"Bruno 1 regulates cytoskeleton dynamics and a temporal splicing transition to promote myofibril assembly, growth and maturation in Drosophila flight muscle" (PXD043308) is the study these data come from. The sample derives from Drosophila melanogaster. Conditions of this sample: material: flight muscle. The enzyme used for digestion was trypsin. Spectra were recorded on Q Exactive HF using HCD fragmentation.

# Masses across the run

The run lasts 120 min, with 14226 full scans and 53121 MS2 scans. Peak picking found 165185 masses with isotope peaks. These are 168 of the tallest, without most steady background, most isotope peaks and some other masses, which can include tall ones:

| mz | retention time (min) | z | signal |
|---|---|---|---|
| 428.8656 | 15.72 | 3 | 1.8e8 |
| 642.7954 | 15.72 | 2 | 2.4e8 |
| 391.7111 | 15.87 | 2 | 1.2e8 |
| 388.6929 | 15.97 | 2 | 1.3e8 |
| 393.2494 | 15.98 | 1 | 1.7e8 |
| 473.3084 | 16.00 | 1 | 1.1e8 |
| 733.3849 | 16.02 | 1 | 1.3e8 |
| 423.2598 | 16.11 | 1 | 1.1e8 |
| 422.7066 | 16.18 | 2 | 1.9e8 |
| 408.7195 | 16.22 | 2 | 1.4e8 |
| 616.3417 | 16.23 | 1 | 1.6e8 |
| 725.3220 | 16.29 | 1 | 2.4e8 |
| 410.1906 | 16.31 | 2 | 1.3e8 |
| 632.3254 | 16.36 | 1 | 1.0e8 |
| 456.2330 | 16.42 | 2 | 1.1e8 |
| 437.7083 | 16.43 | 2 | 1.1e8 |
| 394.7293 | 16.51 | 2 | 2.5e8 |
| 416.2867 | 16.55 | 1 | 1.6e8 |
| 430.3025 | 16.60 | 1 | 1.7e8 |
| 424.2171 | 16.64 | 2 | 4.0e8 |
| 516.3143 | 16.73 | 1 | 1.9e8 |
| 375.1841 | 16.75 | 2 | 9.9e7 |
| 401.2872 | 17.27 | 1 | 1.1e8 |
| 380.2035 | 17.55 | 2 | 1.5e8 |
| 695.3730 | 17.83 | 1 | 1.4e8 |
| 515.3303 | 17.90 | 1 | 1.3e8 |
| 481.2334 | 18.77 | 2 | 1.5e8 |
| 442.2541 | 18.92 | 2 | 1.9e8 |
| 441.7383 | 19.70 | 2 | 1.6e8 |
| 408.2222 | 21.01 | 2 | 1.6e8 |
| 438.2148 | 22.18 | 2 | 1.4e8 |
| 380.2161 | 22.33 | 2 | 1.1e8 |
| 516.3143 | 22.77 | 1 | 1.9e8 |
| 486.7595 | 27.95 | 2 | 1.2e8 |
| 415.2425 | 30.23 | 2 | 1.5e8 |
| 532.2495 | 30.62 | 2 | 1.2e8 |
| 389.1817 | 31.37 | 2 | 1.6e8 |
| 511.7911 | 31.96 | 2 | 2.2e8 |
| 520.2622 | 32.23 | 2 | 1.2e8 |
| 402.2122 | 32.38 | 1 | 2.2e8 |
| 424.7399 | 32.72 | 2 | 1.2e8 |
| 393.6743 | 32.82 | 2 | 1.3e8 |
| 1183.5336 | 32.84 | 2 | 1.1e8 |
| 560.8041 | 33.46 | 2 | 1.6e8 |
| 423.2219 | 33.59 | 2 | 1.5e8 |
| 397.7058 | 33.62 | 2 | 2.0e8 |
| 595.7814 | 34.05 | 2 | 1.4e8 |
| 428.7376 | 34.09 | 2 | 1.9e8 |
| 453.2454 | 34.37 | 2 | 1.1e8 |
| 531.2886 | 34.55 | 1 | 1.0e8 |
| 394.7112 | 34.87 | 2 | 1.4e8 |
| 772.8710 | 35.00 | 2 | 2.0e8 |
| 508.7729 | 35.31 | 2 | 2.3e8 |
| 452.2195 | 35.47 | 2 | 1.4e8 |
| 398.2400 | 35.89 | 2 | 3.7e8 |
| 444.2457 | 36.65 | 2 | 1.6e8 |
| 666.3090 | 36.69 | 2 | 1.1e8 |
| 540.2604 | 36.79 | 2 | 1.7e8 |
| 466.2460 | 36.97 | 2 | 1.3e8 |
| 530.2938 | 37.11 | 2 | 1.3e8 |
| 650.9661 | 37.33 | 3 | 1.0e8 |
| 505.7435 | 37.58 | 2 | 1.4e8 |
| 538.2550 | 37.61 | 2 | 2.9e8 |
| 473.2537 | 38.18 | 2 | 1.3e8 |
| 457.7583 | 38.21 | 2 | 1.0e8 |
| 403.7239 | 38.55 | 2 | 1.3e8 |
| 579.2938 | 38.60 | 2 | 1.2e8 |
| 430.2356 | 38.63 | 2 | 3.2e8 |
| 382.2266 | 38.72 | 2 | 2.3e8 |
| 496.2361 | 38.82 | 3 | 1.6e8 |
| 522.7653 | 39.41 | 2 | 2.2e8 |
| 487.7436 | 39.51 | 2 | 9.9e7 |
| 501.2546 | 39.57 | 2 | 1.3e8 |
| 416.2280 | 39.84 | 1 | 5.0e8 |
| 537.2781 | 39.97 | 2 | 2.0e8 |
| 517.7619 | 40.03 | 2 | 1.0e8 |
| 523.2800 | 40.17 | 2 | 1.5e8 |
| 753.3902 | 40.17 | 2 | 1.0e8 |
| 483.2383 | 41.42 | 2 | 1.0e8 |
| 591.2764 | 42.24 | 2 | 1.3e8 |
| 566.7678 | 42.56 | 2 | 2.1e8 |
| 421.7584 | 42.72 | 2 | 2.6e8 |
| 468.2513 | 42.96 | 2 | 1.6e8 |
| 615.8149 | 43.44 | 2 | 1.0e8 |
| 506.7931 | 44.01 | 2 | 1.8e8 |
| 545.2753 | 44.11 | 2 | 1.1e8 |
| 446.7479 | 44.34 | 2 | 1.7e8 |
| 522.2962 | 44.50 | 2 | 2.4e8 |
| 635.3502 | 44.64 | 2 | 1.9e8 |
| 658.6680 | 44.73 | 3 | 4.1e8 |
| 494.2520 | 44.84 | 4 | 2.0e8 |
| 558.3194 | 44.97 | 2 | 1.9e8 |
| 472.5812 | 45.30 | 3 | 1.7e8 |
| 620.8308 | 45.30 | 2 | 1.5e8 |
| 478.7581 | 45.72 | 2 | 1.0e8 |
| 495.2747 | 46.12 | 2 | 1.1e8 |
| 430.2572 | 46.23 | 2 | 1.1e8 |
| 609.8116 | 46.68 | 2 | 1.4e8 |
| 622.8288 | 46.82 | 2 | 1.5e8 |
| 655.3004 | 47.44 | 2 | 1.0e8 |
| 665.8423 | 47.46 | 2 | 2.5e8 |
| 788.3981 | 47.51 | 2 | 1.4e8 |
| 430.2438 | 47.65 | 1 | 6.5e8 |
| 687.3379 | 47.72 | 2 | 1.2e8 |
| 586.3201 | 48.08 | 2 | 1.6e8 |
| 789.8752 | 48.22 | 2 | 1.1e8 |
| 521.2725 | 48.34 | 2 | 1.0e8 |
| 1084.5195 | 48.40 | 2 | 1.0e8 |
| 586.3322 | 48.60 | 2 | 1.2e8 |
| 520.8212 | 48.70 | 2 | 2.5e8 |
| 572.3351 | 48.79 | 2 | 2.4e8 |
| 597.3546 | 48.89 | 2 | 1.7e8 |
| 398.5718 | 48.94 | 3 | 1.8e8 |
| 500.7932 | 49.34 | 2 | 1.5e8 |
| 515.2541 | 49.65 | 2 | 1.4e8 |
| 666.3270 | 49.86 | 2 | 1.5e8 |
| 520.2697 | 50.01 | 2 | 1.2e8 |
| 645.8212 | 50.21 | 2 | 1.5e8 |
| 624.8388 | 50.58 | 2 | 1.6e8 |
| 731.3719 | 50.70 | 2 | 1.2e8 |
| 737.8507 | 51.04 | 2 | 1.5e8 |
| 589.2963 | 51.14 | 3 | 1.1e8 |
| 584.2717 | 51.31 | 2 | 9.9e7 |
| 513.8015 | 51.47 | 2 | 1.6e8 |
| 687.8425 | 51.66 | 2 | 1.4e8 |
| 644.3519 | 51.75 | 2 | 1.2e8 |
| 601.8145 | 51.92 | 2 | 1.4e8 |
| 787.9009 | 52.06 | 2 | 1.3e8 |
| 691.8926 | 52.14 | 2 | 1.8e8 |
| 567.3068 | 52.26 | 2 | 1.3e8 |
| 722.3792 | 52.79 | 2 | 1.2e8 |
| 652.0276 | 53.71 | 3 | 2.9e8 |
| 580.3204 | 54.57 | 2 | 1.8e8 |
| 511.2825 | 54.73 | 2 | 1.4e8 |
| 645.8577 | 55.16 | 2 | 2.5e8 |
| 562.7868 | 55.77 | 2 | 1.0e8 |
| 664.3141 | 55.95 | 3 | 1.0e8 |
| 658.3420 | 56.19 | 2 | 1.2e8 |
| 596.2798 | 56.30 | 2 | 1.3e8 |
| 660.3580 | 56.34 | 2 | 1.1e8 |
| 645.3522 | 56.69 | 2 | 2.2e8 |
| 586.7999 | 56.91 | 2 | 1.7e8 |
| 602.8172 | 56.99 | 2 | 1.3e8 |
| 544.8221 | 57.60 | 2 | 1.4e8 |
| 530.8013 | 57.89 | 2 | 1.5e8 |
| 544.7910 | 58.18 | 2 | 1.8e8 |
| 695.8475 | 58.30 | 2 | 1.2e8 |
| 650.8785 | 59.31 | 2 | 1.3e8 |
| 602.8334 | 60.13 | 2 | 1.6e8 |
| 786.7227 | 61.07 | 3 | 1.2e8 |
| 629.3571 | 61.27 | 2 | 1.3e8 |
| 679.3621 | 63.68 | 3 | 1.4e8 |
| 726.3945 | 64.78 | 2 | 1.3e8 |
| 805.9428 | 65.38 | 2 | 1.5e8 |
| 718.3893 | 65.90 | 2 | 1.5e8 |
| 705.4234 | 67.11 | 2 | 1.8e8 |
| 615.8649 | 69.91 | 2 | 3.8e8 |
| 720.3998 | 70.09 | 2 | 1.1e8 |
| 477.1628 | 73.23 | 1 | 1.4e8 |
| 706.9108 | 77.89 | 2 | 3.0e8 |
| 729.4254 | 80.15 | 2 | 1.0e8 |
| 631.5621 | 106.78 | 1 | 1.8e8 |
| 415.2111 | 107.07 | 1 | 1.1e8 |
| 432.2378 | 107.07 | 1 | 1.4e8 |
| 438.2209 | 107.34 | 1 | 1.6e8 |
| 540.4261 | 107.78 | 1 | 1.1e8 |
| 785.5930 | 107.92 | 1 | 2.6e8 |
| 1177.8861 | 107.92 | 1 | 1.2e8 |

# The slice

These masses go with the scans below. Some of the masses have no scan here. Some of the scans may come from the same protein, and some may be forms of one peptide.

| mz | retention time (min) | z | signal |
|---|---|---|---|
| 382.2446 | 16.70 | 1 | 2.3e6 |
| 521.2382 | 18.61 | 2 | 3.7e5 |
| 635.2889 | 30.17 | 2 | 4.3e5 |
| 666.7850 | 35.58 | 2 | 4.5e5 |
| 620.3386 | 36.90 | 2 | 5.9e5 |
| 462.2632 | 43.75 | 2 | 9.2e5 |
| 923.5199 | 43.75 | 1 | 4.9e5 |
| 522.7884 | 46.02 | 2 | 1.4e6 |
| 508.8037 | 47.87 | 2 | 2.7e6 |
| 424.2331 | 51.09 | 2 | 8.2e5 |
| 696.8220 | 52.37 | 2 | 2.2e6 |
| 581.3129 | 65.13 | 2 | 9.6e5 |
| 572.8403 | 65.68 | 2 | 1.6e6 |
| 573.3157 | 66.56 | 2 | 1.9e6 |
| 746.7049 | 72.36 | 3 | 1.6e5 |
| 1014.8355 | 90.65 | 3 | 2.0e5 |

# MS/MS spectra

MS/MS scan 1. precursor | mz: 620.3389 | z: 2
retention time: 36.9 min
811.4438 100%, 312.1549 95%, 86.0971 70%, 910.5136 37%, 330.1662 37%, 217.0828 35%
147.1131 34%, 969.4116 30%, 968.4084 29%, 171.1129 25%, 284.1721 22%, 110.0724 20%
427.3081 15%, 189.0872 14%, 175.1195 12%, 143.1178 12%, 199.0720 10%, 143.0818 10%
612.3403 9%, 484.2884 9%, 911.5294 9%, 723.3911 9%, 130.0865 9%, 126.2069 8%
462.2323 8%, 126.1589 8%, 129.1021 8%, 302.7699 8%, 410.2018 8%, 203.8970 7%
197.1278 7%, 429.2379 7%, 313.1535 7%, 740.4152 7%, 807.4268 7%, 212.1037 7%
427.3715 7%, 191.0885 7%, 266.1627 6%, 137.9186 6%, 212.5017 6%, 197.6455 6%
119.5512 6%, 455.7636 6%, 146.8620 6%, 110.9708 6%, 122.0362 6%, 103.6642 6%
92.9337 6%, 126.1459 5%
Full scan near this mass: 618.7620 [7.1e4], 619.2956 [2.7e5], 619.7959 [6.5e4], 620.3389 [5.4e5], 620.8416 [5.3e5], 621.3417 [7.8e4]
Ion assignments:
811.4438	y7
312.1549	b3-H2O
86.0971	L/I immonium
910.5136	y8
330.1662	b3
217.0828	b2
147.1131	y1
171.1129	int. VA
284.1721	y2
110.0724	H immonium
189.0872	a2
143.1178	int. VA-CO
199.0720	b2-H2O
484.2884	y4
130.0865	y1-NH3
129.1021	y1-H2O
429.2379	b4
266.1627	y2-H2O
455.7636	y8(2+)
Candidate: DTIVAQQSLHK
Certainty: 99%

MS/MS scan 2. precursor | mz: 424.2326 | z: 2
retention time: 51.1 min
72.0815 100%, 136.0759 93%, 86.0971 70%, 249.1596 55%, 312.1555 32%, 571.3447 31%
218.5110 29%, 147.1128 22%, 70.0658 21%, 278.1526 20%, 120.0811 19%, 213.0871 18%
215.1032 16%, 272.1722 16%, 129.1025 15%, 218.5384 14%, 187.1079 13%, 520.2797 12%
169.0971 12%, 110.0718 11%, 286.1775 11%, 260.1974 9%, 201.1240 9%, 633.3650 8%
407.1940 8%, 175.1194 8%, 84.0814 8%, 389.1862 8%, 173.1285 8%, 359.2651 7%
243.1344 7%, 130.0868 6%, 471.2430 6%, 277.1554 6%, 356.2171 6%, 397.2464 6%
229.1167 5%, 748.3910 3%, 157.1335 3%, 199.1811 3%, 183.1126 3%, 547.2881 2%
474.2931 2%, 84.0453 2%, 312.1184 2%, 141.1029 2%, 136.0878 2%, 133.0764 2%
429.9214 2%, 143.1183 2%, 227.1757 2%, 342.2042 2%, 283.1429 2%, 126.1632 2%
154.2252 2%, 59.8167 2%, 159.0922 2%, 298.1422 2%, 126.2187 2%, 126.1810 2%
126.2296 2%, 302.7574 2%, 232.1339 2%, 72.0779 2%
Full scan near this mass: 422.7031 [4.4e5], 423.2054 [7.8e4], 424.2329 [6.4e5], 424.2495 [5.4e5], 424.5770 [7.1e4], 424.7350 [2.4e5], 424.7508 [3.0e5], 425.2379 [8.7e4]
Ion assignments:
72.0815	V immonium
86.0971	L/I immonium
147.1128	y1
278.1526	y2
215.1032	b2
129.1025	y1-H2O
187.1079	a2
520.2797	y4
633.3650	y5
407.1940	y3
84.0814	K-NH3 immonium
389.1862	y3-H2O
130.0868	y1-NH3
471.2430	int. DILE
356.2171	int. ILE
748.3910	y6
84.0453	E-H2O immonium
342.2042	int. DIL
Candidate: VDILEMK
Certainty: 99%

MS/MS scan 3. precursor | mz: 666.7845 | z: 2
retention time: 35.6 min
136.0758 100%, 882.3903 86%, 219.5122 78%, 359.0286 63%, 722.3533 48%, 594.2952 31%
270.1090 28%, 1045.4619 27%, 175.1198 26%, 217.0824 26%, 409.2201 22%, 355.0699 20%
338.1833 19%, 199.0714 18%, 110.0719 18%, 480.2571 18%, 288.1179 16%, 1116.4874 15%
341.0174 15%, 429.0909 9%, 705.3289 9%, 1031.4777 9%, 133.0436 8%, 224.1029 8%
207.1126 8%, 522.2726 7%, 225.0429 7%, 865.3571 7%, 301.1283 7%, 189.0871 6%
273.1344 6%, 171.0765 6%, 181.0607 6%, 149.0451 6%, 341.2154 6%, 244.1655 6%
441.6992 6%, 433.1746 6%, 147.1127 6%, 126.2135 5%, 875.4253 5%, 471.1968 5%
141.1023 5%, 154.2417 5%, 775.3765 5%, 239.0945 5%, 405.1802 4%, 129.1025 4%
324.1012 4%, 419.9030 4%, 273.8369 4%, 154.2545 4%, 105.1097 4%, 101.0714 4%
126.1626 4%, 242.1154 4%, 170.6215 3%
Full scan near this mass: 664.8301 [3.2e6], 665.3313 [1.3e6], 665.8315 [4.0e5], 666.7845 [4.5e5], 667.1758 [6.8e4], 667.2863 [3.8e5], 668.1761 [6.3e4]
Ion assignments:
136.0758	Y immonium
882.3903	y7
722.3533	y6
594.2952	y5
270.1090	b3-H2O
1045.4619	y8
175.1198	y1
217.0824	b2
409.2201	y3
338.1833	y2
199.0714	b2-H2O
480.2571	y4
288.1179	b3
1116.4874	y9
705.3289	y6-NH3
133.0436	C(cam) immonium
865.3571	y7-NH3
189.0871	a2
441.6992	y7(2+)
433.1746	b4-H2O
324.1012	int. YC[Carbamidomethyl]
101.0714	Q immonium
Candidate: ESAYC[Carbamidomethyl]QNAAYR
Certainty: 99%

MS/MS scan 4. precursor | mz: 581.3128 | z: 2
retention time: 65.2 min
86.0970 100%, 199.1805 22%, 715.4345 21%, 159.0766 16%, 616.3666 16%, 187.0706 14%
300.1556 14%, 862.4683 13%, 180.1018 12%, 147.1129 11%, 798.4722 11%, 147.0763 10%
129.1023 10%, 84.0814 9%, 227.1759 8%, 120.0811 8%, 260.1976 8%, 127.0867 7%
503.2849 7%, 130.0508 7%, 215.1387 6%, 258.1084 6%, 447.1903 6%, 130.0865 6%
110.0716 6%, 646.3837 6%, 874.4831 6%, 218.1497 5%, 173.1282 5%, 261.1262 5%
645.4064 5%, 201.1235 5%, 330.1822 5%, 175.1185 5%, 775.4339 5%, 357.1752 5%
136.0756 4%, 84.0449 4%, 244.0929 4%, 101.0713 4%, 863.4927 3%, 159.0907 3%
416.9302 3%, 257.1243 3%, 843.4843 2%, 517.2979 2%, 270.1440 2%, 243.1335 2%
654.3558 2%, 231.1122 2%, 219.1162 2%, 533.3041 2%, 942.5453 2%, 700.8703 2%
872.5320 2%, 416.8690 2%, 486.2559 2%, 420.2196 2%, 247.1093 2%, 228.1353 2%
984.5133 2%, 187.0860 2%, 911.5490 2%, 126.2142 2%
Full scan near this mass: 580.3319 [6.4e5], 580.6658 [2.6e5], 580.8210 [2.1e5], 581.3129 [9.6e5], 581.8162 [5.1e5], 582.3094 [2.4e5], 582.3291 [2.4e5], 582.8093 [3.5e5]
Ion assignments:
86.0970	L/I immonium
715.4345	y6
159.0766	a2
616.3666	y5
187.0706	b2
300.1556	b3
862.4683	y7
147.1129	y1
798.4722	y7-CH4SO
129.1023	y1-H2O
84.0814	K-NH3 immonium
260.1976	y2
503.2849	y4
215.1387	int. EL-CO
447.1903	b4
130.0865	y1-NH3
261.1262	int. LM[Oxidation]
357.1752	int. LNE
84.0449	E-H2O immonium
244.0929	int. NE
243.1335	int. EL
219.1162	int. M[Oxidation]V-CO
486.2559	y4-NH3
247.1093	int. M[Oxidation]V
228.1353	int. LN
Candidate: DALM[Oxidation]VLNELK
Certainty: 99%

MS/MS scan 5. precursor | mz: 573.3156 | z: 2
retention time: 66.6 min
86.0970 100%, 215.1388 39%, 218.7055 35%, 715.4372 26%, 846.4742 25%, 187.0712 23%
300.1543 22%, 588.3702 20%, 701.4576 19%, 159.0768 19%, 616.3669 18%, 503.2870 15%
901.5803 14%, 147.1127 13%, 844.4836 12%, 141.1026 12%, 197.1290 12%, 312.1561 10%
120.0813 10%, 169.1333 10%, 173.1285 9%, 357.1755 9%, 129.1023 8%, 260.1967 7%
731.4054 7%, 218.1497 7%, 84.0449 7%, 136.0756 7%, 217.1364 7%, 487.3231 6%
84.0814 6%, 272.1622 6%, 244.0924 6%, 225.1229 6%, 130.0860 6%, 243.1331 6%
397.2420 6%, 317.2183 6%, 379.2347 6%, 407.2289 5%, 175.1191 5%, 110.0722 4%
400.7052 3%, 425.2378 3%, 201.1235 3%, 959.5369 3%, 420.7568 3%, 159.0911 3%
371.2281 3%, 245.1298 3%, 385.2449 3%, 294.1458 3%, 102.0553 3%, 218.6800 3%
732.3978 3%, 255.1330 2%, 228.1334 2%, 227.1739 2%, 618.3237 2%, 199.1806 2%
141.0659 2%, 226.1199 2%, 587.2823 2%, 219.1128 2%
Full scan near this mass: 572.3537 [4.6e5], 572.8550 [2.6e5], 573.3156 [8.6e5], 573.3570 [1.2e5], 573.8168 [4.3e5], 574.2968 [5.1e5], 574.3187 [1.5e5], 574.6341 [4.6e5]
Compared with scan 4, the neutral mass is about 15.99 Da lighter. Shared peaks include scan 4's b2, b3, y1, y2, y4, y5 and y6. Moved by the same mass: that scan's y7 to 846.4742.
Ion assignments:
86.0970	L/I immonium
215.1388	int. EL-CO
715.4372	y6
846.4742	y7
187.0712	b2
300.1543	b3
159.0768	a2
616.3669	y5
503.2870	y4
147.1127	y1
357.1755	int. LNE
129.1023	y1-H2O
260.1967	y2
84.0449	E-H2O immonium
217.1364	int. LM-CO
84.0814	K-NH3 immonium
272.1622	a3
244.0924	int. NE
225.1229	int. EL-H2O
130.0860	y1-NH3
243.1331	int. EL
371.2281	y3-H2O
245.1298	int. LM
102.0553	E immonium
228.1334	int. LN
Candidate: DALMVLNELK
Certainty: 99%

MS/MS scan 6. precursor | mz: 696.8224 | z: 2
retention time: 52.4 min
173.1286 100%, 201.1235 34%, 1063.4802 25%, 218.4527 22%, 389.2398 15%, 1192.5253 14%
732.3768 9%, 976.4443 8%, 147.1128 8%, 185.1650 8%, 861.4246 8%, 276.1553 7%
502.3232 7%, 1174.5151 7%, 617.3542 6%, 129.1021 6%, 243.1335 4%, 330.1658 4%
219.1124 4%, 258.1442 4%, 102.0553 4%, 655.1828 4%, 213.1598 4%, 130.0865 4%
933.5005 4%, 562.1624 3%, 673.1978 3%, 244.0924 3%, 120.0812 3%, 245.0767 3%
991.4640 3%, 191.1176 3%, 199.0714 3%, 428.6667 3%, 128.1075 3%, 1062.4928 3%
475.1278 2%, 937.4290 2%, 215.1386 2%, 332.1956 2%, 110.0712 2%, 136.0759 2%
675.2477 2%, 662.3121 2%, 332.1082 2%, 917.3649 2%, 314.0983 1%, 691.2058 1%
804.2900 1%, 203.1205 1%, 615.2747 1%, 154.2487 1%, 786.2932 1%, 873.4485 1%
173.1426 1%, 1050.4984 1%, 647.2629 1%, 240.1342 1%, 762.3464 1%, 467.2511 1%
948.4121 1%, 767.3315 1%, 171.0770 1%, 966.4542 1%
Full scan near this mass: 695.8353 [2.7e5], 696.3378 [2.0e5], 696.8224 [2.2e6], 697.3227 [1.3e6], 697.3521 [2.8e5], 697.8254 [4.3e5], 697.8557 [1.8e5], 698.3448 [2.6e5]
Ion assignments:
173.1286	a2
201.1235	b2
1063.4802	y9
389.2398	y3
1192.5253	y10
732.3768	y6
976.4443	y8
147.1128	y1
861.4246	y7
276.1553	y2
502.3232	y4
1174.5151	y10-H2O
617.3542	y5
129.1021	y1-H2O
243.1335	int. LE
330.1658	b3
258.1442	y2-H2O
102.0553	E immonium
130.0865	y1-NH3
245.0767	int. DE
475.1278	int. DEDD
215.1386	int. LE-CO
332.1082	int. ESD
314.0983	int. ESD-H2O
Candidate: SLESDEDDILEK
Certainty: 99%

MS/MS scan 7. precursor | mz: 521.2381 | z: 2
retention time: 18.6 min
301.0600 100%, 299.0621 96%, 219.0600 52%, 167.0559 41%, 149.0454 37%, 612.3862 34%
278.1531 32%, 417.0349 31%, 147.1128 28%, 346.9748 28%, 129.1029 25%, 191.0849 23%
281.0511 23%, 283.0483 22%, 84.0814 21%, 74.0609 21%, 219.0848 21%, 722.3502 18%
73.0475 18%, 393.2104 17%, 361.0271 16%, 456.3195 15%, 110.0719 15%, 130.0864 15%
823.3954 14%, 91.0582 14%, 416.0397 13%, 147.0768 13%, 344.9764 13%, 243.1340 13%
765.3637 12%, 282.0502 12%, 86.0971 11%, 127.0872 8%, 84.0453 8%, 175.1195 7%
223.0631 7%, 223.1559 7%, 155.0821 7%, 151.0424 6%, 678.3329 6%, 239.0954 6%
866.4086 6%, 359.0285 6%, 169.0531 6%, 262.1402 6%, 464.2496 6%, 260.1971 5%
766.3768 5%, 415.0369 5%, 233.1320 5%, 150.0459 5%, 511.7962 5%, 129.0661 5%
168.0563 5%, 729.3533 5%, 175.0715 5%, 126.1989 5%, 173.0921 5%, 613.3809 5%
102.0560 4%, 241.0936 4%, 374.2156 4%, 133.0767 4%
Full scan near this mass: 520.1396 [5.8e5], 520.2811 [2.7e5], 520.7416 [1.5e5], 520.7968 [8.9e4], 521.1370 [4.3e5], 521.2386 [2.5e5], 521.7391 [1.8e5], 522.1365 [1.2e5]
Ion assignments:
147.1128	y1
129.1029	y1-H2O
191.0849	a2
84.0814	K-NH3 immonium
74.0609	T immonium
722.3502	y7
130.0864	y1-NH3
823.3954	y8
155.0821	b2-CH4SO
464.2496	y4
Candidate: M[Oxidation]ATGSNGPYK
Certainty: 90%

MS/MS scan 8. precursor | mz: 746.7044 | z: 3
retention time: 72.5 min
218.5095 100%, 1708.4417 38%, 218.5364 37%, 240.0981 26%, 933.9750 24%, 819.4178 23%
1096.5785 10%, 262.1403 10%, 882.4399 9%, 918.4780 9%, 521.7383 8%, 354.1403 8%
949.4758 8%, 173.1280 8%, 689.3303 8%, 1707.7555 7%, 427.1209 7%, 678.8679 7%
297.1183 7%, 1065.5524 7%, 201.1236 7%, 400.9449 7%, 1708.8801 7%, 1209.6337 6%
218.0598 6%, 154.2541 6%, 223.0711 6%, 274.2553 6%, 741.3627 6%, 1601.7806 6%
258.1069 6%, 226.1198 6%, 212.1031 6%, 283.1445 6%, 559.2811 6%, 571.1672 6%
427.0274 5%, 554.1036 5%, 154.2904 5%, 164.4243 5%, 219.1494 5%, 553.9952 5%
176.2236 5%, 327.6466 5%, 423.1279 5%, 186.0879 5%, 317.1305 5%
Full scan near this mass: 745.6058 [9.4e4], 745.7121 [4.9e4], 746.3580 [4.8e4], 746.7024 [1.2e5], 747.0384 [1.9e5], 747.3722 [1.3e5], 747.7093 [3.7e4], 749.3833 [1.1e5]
Ion assignments:
240.0981	b2-NH3
933.9750	y16(2+)
819.4178	y7
262.1403	y2
918.4780	y8
521.7383	b9-H2O(2+)
354.1403	b3-H2O
689.3303	int. PPIEHD
1065.5524	y9
1601.7806	b14-H2O
Candidate: QQDPPIEHDLFVSLEEVDK
Certainty: 90%

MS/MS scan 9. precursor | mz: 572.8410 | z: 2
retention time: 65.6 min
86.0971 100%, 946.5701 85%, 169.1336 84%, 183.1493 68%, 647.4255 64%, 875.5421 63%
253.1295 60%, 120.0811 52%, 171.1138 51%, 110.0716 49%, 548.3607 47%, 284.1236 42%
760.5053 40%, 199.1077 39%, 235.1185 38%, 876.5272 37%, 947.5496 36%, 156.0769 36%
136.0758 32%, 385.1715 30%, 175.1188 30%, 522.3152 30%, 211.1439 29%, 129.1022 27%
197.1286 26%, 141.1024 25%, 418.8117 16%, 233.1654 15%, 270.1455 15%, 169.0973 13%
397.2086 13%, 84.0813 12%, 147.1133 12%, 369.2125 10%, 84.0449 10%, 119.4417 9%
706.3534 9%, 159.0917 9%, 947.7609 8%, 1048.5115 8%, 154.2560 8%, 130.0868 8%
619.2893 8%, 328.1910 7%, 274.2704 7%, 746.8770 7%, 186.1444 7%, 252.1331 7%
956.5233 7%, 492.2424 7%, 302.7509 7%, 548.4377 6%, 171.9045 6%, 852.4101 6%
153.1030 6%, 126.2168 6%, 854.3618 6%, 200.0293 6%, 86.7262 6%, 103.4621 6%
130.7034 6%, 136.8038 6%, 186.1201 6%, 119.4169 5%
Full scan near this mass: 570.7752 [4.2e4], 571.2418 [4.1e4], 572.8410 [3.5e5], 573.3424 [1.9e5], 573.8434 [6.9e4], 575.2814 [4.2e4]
Ion assignments:
86.0971	L/I immonium
946.5701	y8
647.4255	y5
875.5421	y7
120.0811	F immonium
171.1138	a2
548.3607	y4
284.1236	int. PAD
760.5053	y6
199.1077	b2
385.1715	b4
175.1188	y1
522.3152	y9(2+)
141.1024	int. PA-CO
270.1455	b3
169.0973	int. PA
397.2086	int. PADI
252.1331	b3-H2O
Candidate: TPADIVFIIR
Certainty: 99%

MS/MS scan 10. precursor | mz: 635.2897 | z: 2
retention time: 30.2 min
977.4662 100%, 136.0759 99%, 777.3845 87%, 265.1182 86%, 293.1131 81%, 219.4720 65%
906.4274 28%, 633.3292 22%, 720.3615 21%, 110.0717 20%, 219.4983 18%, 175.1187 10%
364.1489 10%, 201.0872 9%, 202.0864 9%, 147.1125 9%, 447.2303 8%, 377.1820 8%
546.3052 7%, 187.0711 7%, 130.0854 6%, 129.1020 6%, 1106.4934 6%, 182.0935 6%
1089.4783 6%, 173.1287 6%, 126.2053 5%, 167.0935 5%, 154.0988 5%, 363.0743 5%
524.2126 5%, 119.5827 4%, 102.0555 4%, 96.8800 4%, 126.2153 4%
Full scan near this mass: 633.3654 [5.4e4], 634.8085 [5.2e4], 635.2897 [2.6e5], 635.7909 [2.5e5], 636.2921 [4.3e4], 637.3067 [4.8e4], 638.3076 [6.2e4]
Ion assignments:
977.4662	y10
136.0759	Y immonium
777.3845	y8
265.1182	a2
293.1131	b2
906.4274	y9
633.3292	y6
720.3615	y7
175.1187	y1
364.1489	b3
201.0872	int. EA
447.2303	y4
187.0711	int. EG
1089.4783	y11-NH3
102.0555	E immonium
Candidate: YEAEGSSVNSAR
Certainty: 99%

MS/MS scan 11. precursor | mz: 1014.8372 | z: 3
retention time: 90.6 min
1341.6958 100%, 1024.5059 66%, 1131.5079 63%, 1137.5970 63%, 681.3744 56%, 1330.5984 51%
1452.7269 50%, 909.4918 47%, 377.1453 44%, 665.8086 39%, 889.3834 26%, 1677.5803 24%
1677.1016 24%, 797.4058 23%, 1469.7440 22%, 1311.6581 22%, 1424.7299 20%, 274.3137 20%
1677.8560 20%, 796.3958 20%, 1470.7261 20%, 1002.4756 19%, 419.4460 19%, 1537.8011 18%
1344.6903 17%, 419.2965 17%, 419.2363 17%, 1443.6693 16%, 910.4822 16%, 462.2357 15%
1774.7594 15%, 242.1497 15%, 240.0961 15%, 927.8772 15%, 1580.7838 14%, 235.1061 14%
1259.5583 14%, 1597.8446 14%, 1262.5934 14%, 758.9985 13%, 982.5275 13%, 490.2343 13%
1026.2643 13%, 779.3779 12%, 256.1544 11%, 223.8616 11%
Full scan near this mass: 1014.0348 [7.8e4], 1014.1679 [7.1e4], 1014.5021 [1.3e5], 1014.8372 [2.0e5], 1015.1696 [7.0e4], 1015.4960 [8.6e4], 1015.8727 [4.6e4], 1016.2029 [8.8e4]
Ion assignments:
1341.6958	y11
1024.5059	y8
1131.5079	b9
1137.5970	y9
681.3744	y5
1330.5984	b11
1452.7269	y12-NH3
909.4918	y7
665.8086	b11(2+)
889.3834	b7
797.4058	y6 iso1
1469.7440	y12
796.3958	y6
1002.4756	b8
419.2363	y3
1443.6693	b12
242.1497	int. LQ
1580.7838	y13-NH3
1259.5583	b10
779.3779	y6-NH3
Candidate: RPEYNDNIEQALQQGFLDIDYVMLR via the M+2 peak
Certainty: 99%

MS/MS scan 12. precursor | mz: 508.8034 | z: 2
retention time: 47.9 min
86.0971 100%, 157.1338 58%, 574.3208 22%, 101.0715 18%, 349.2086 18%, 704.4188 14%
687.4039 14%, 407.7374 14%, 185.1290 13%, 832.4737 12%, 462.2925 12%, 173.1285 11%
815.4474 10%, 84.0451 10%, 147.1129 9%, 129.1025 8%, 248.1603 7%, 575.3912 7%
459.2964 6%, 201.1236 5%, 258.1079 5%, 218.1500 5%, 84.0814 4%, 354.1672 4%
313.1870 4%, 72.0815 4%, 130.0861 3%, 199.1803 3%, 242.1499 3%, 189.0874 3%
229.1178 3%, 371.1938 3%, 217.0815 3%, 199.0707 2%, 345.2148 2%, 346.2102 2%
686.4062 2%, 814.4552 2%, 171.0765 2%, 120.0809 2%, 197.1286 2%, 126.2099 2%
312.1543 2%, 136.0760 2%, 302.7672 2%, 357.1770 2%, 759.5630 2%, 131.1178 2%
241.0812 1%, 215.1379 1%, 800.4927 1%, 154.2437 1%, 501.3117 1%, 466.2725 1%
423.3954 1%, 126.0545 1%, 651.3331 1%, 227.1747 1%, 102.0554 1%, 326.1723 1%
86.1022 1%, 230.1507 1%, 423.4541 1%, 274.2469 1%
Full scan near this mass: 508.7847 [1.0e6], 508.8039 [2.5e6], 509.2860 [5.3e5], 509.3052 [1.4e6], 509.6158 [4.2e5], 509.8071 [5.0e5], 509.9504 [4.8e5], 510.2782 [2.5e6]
Ion assignments:
86.0971	L/I immonium
157.1338	a2
101.0715	Q immonium
349.2086	y3
704.4188	y6
407.7374	y7-H2O(2+)
185.1290	b2
832.4737	y7
462.2925	y4
815.4474	y7-NH3
84.0451	E-H2O immonium
147.1129	y1
129.1025	y1-H2O
248.1603	y2
258.1079	int. QE
84.0814	K-NH3 immonium
313.1870	b3
130.0861	y1-NH3
199.1803	int. IL-CO
242.1499	int. LQ
371.1938	int. LQE
686.4062	y6-H2O
197.1286	int. LT-H2O
215.1379	int. LT
227.1747	int. IL
102.0554	E immonium
230.1507	y2-H2O
Candidate: ALQEILTTK
Certainty: 99%

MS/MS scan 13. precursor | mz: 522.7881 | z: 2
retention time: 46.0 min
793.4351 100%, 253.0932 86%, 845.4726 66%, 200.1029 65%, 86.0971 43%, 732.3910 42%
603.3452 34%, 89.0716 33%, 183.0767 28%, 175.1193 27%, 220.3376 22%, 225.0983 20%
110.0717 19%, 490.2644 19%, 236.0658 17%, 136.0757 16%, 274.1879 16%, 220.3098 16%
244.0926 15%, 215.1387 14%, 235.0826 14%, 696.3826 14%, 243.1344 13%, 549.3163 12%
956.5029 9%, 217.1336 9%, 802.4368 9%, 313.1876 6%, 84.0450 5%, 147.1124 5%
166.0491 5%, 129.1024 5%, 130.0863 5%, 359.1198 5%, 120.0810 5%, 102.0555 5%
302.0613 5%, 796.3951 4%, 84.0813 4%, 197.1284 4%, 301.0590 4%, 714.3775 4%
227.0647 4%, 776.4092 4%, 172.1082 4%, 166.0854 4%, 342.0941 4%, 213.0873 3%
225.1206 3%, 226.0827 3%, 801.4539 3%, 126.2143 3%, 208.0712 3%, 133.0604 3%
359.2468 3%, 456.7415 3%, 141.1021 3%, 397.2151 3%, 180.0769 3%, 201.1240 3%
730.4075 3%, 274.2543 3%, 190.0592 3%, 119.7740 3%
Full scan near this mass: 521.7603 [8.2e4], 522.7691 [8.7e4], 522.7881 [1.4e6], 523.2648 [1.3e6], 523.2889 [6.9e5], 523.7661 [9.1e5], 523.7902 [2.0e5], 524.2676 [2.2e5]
Ion assignments:
845.4726	y7
200.1029	b2
86.0971	L/I immonium
732.3910	y6
603.3452	y5
183.0767	b2-NH3
175.1193	y1
274.1879	y2
313.1876	b3
84.0450	E-H2O immonium
102.0555	E immonium
714.3775	y6-H2O
172.1082	a2
Candidate: QALESELVR
Certainty: 85%
Alternative assignments: AQLESELVR (confidence 10%)
The peaks leave doubt about the order of one residue pair.

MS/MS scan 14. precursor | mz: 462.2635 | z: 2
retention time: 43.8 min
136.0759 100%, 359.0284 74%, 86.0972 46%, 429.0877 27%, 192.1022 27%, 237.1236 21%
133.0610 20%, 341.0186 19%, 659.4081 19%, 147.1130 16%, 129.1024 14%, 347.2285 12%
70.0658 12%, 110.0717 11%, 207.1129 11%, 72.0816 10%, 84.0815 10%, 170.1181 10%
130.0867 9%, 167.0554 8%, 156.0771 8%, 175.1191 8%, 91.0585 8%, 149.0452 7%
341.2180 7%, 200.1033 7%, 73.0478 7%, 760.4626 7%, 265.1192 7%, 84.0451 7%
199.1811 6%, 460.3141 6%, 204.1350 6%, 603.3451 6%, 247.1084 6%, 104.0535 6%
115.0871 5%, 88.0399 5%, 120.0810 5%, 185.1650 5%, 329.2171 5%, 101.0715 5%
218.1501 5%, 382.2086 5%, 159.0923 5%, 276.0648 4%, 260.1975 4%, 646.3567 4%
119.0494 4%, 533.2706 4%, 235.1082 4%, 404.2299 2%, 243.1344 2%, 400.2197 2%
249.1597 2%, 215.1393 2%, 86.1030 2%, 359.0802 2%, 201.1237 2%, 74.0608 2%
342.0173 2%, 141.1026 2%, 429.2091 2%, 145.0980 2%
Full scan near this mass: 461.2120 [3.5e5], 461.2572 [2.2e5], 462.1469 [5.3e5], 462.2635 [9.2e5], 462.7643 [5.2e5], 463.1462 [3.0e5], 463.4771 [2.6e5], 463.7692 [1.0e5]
Ion assignments:
136.0759	Y immonium
86.0972	L/I immonium
237.1236	a2
659.4081	y6
147.1130	y1
129.1024	y1-H2O
347.2285	y3
84.0815	K-NH3 immonium
130.0867	y1-NH3
760.4626	y7
265.1192	b2
84.0451	Q-NH3 immonium
460.3141	y4
247.1084	b2-H2O
329.2171	y3-H2O
101.0715	Q immonium
260.1975	y2
400.2197	int. AQIS
74.0608	T immonium
Candidate: YTAQISLK
Certainty: 99%

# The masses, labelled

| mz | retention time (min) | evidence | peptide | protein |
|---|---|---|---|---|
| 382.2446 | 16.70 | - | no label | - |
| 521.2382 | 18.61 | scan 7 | M[Oxidation]ATGSNGPYK | DnaJ-1 |
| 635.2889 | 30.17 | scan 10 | YEAEGSSVNSAR | blanks |
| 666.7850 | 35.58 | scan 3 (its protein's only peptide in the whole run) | ESAYC[Carbamidomethyl]QNAAYR | protein-serine/threonine phosphatase (Q9VZS1) (rests on one peptide) |
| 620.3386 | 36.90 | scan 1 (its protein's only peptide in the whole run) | DTIVAQQSLHK | Smyd4-2 (rests on one peptide) |
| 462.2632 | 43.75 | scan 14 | YTAQISLK | DnaJ-1 |
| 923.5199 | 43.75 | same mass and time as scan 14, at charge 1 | YTAQISLK | DnaJ-1 |
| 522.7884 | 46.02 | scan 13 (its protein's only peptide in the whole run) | QALESELVR | mv (rests on one peptide) |
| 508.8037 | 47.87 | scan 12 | ALQEILTTK | blanks |
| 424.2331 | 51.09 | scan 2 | VDILEMK | blanks |
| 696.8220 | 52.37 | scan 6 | SLESDEDDILEK | blanks |
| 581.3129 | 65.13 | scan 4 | DALM[Oxidation]VLNELK | blanks |
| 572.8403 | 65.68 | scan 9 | TPADIVFIIR | DnaJ-1 |
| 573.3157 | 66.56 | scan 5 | DALMVLNELK | blanks |
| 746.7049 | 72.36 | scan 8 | QQDPPIEHDLFVSLEEVDK | DnaJ-1 |
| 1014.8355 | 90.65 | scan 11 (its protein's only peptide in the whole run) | RPEYNDNIEQALQQGFLDIDYVMLR via the M+2 peak | protein-serine/threonine phosphatase (Q9VZS1) (rests on one peptide) |

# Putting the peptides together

- Scans 2, 4, 5, 6, 10 and 12: 5 peptides of SD13619p (blanks, Q8MRY4). These scans cover residues 14-20, 111-120, 148-159, 166-174 and 185-196 of its 314 residues.
- Scans 3 and 11: 2 peptides of protein-serine/threonine phosphatase (Cg17746, Q9VZS1). These scans cover residues 13-23 and 81-105 of its 371 residues.
- Scans 7, 8, 9 and 14: 4 peptides of DnaJ protein homolog 1 (DnaJ-1, Q24133). These scans cover residues 154-172, 183-192, 224-233 and 249-256 of its 334 residues.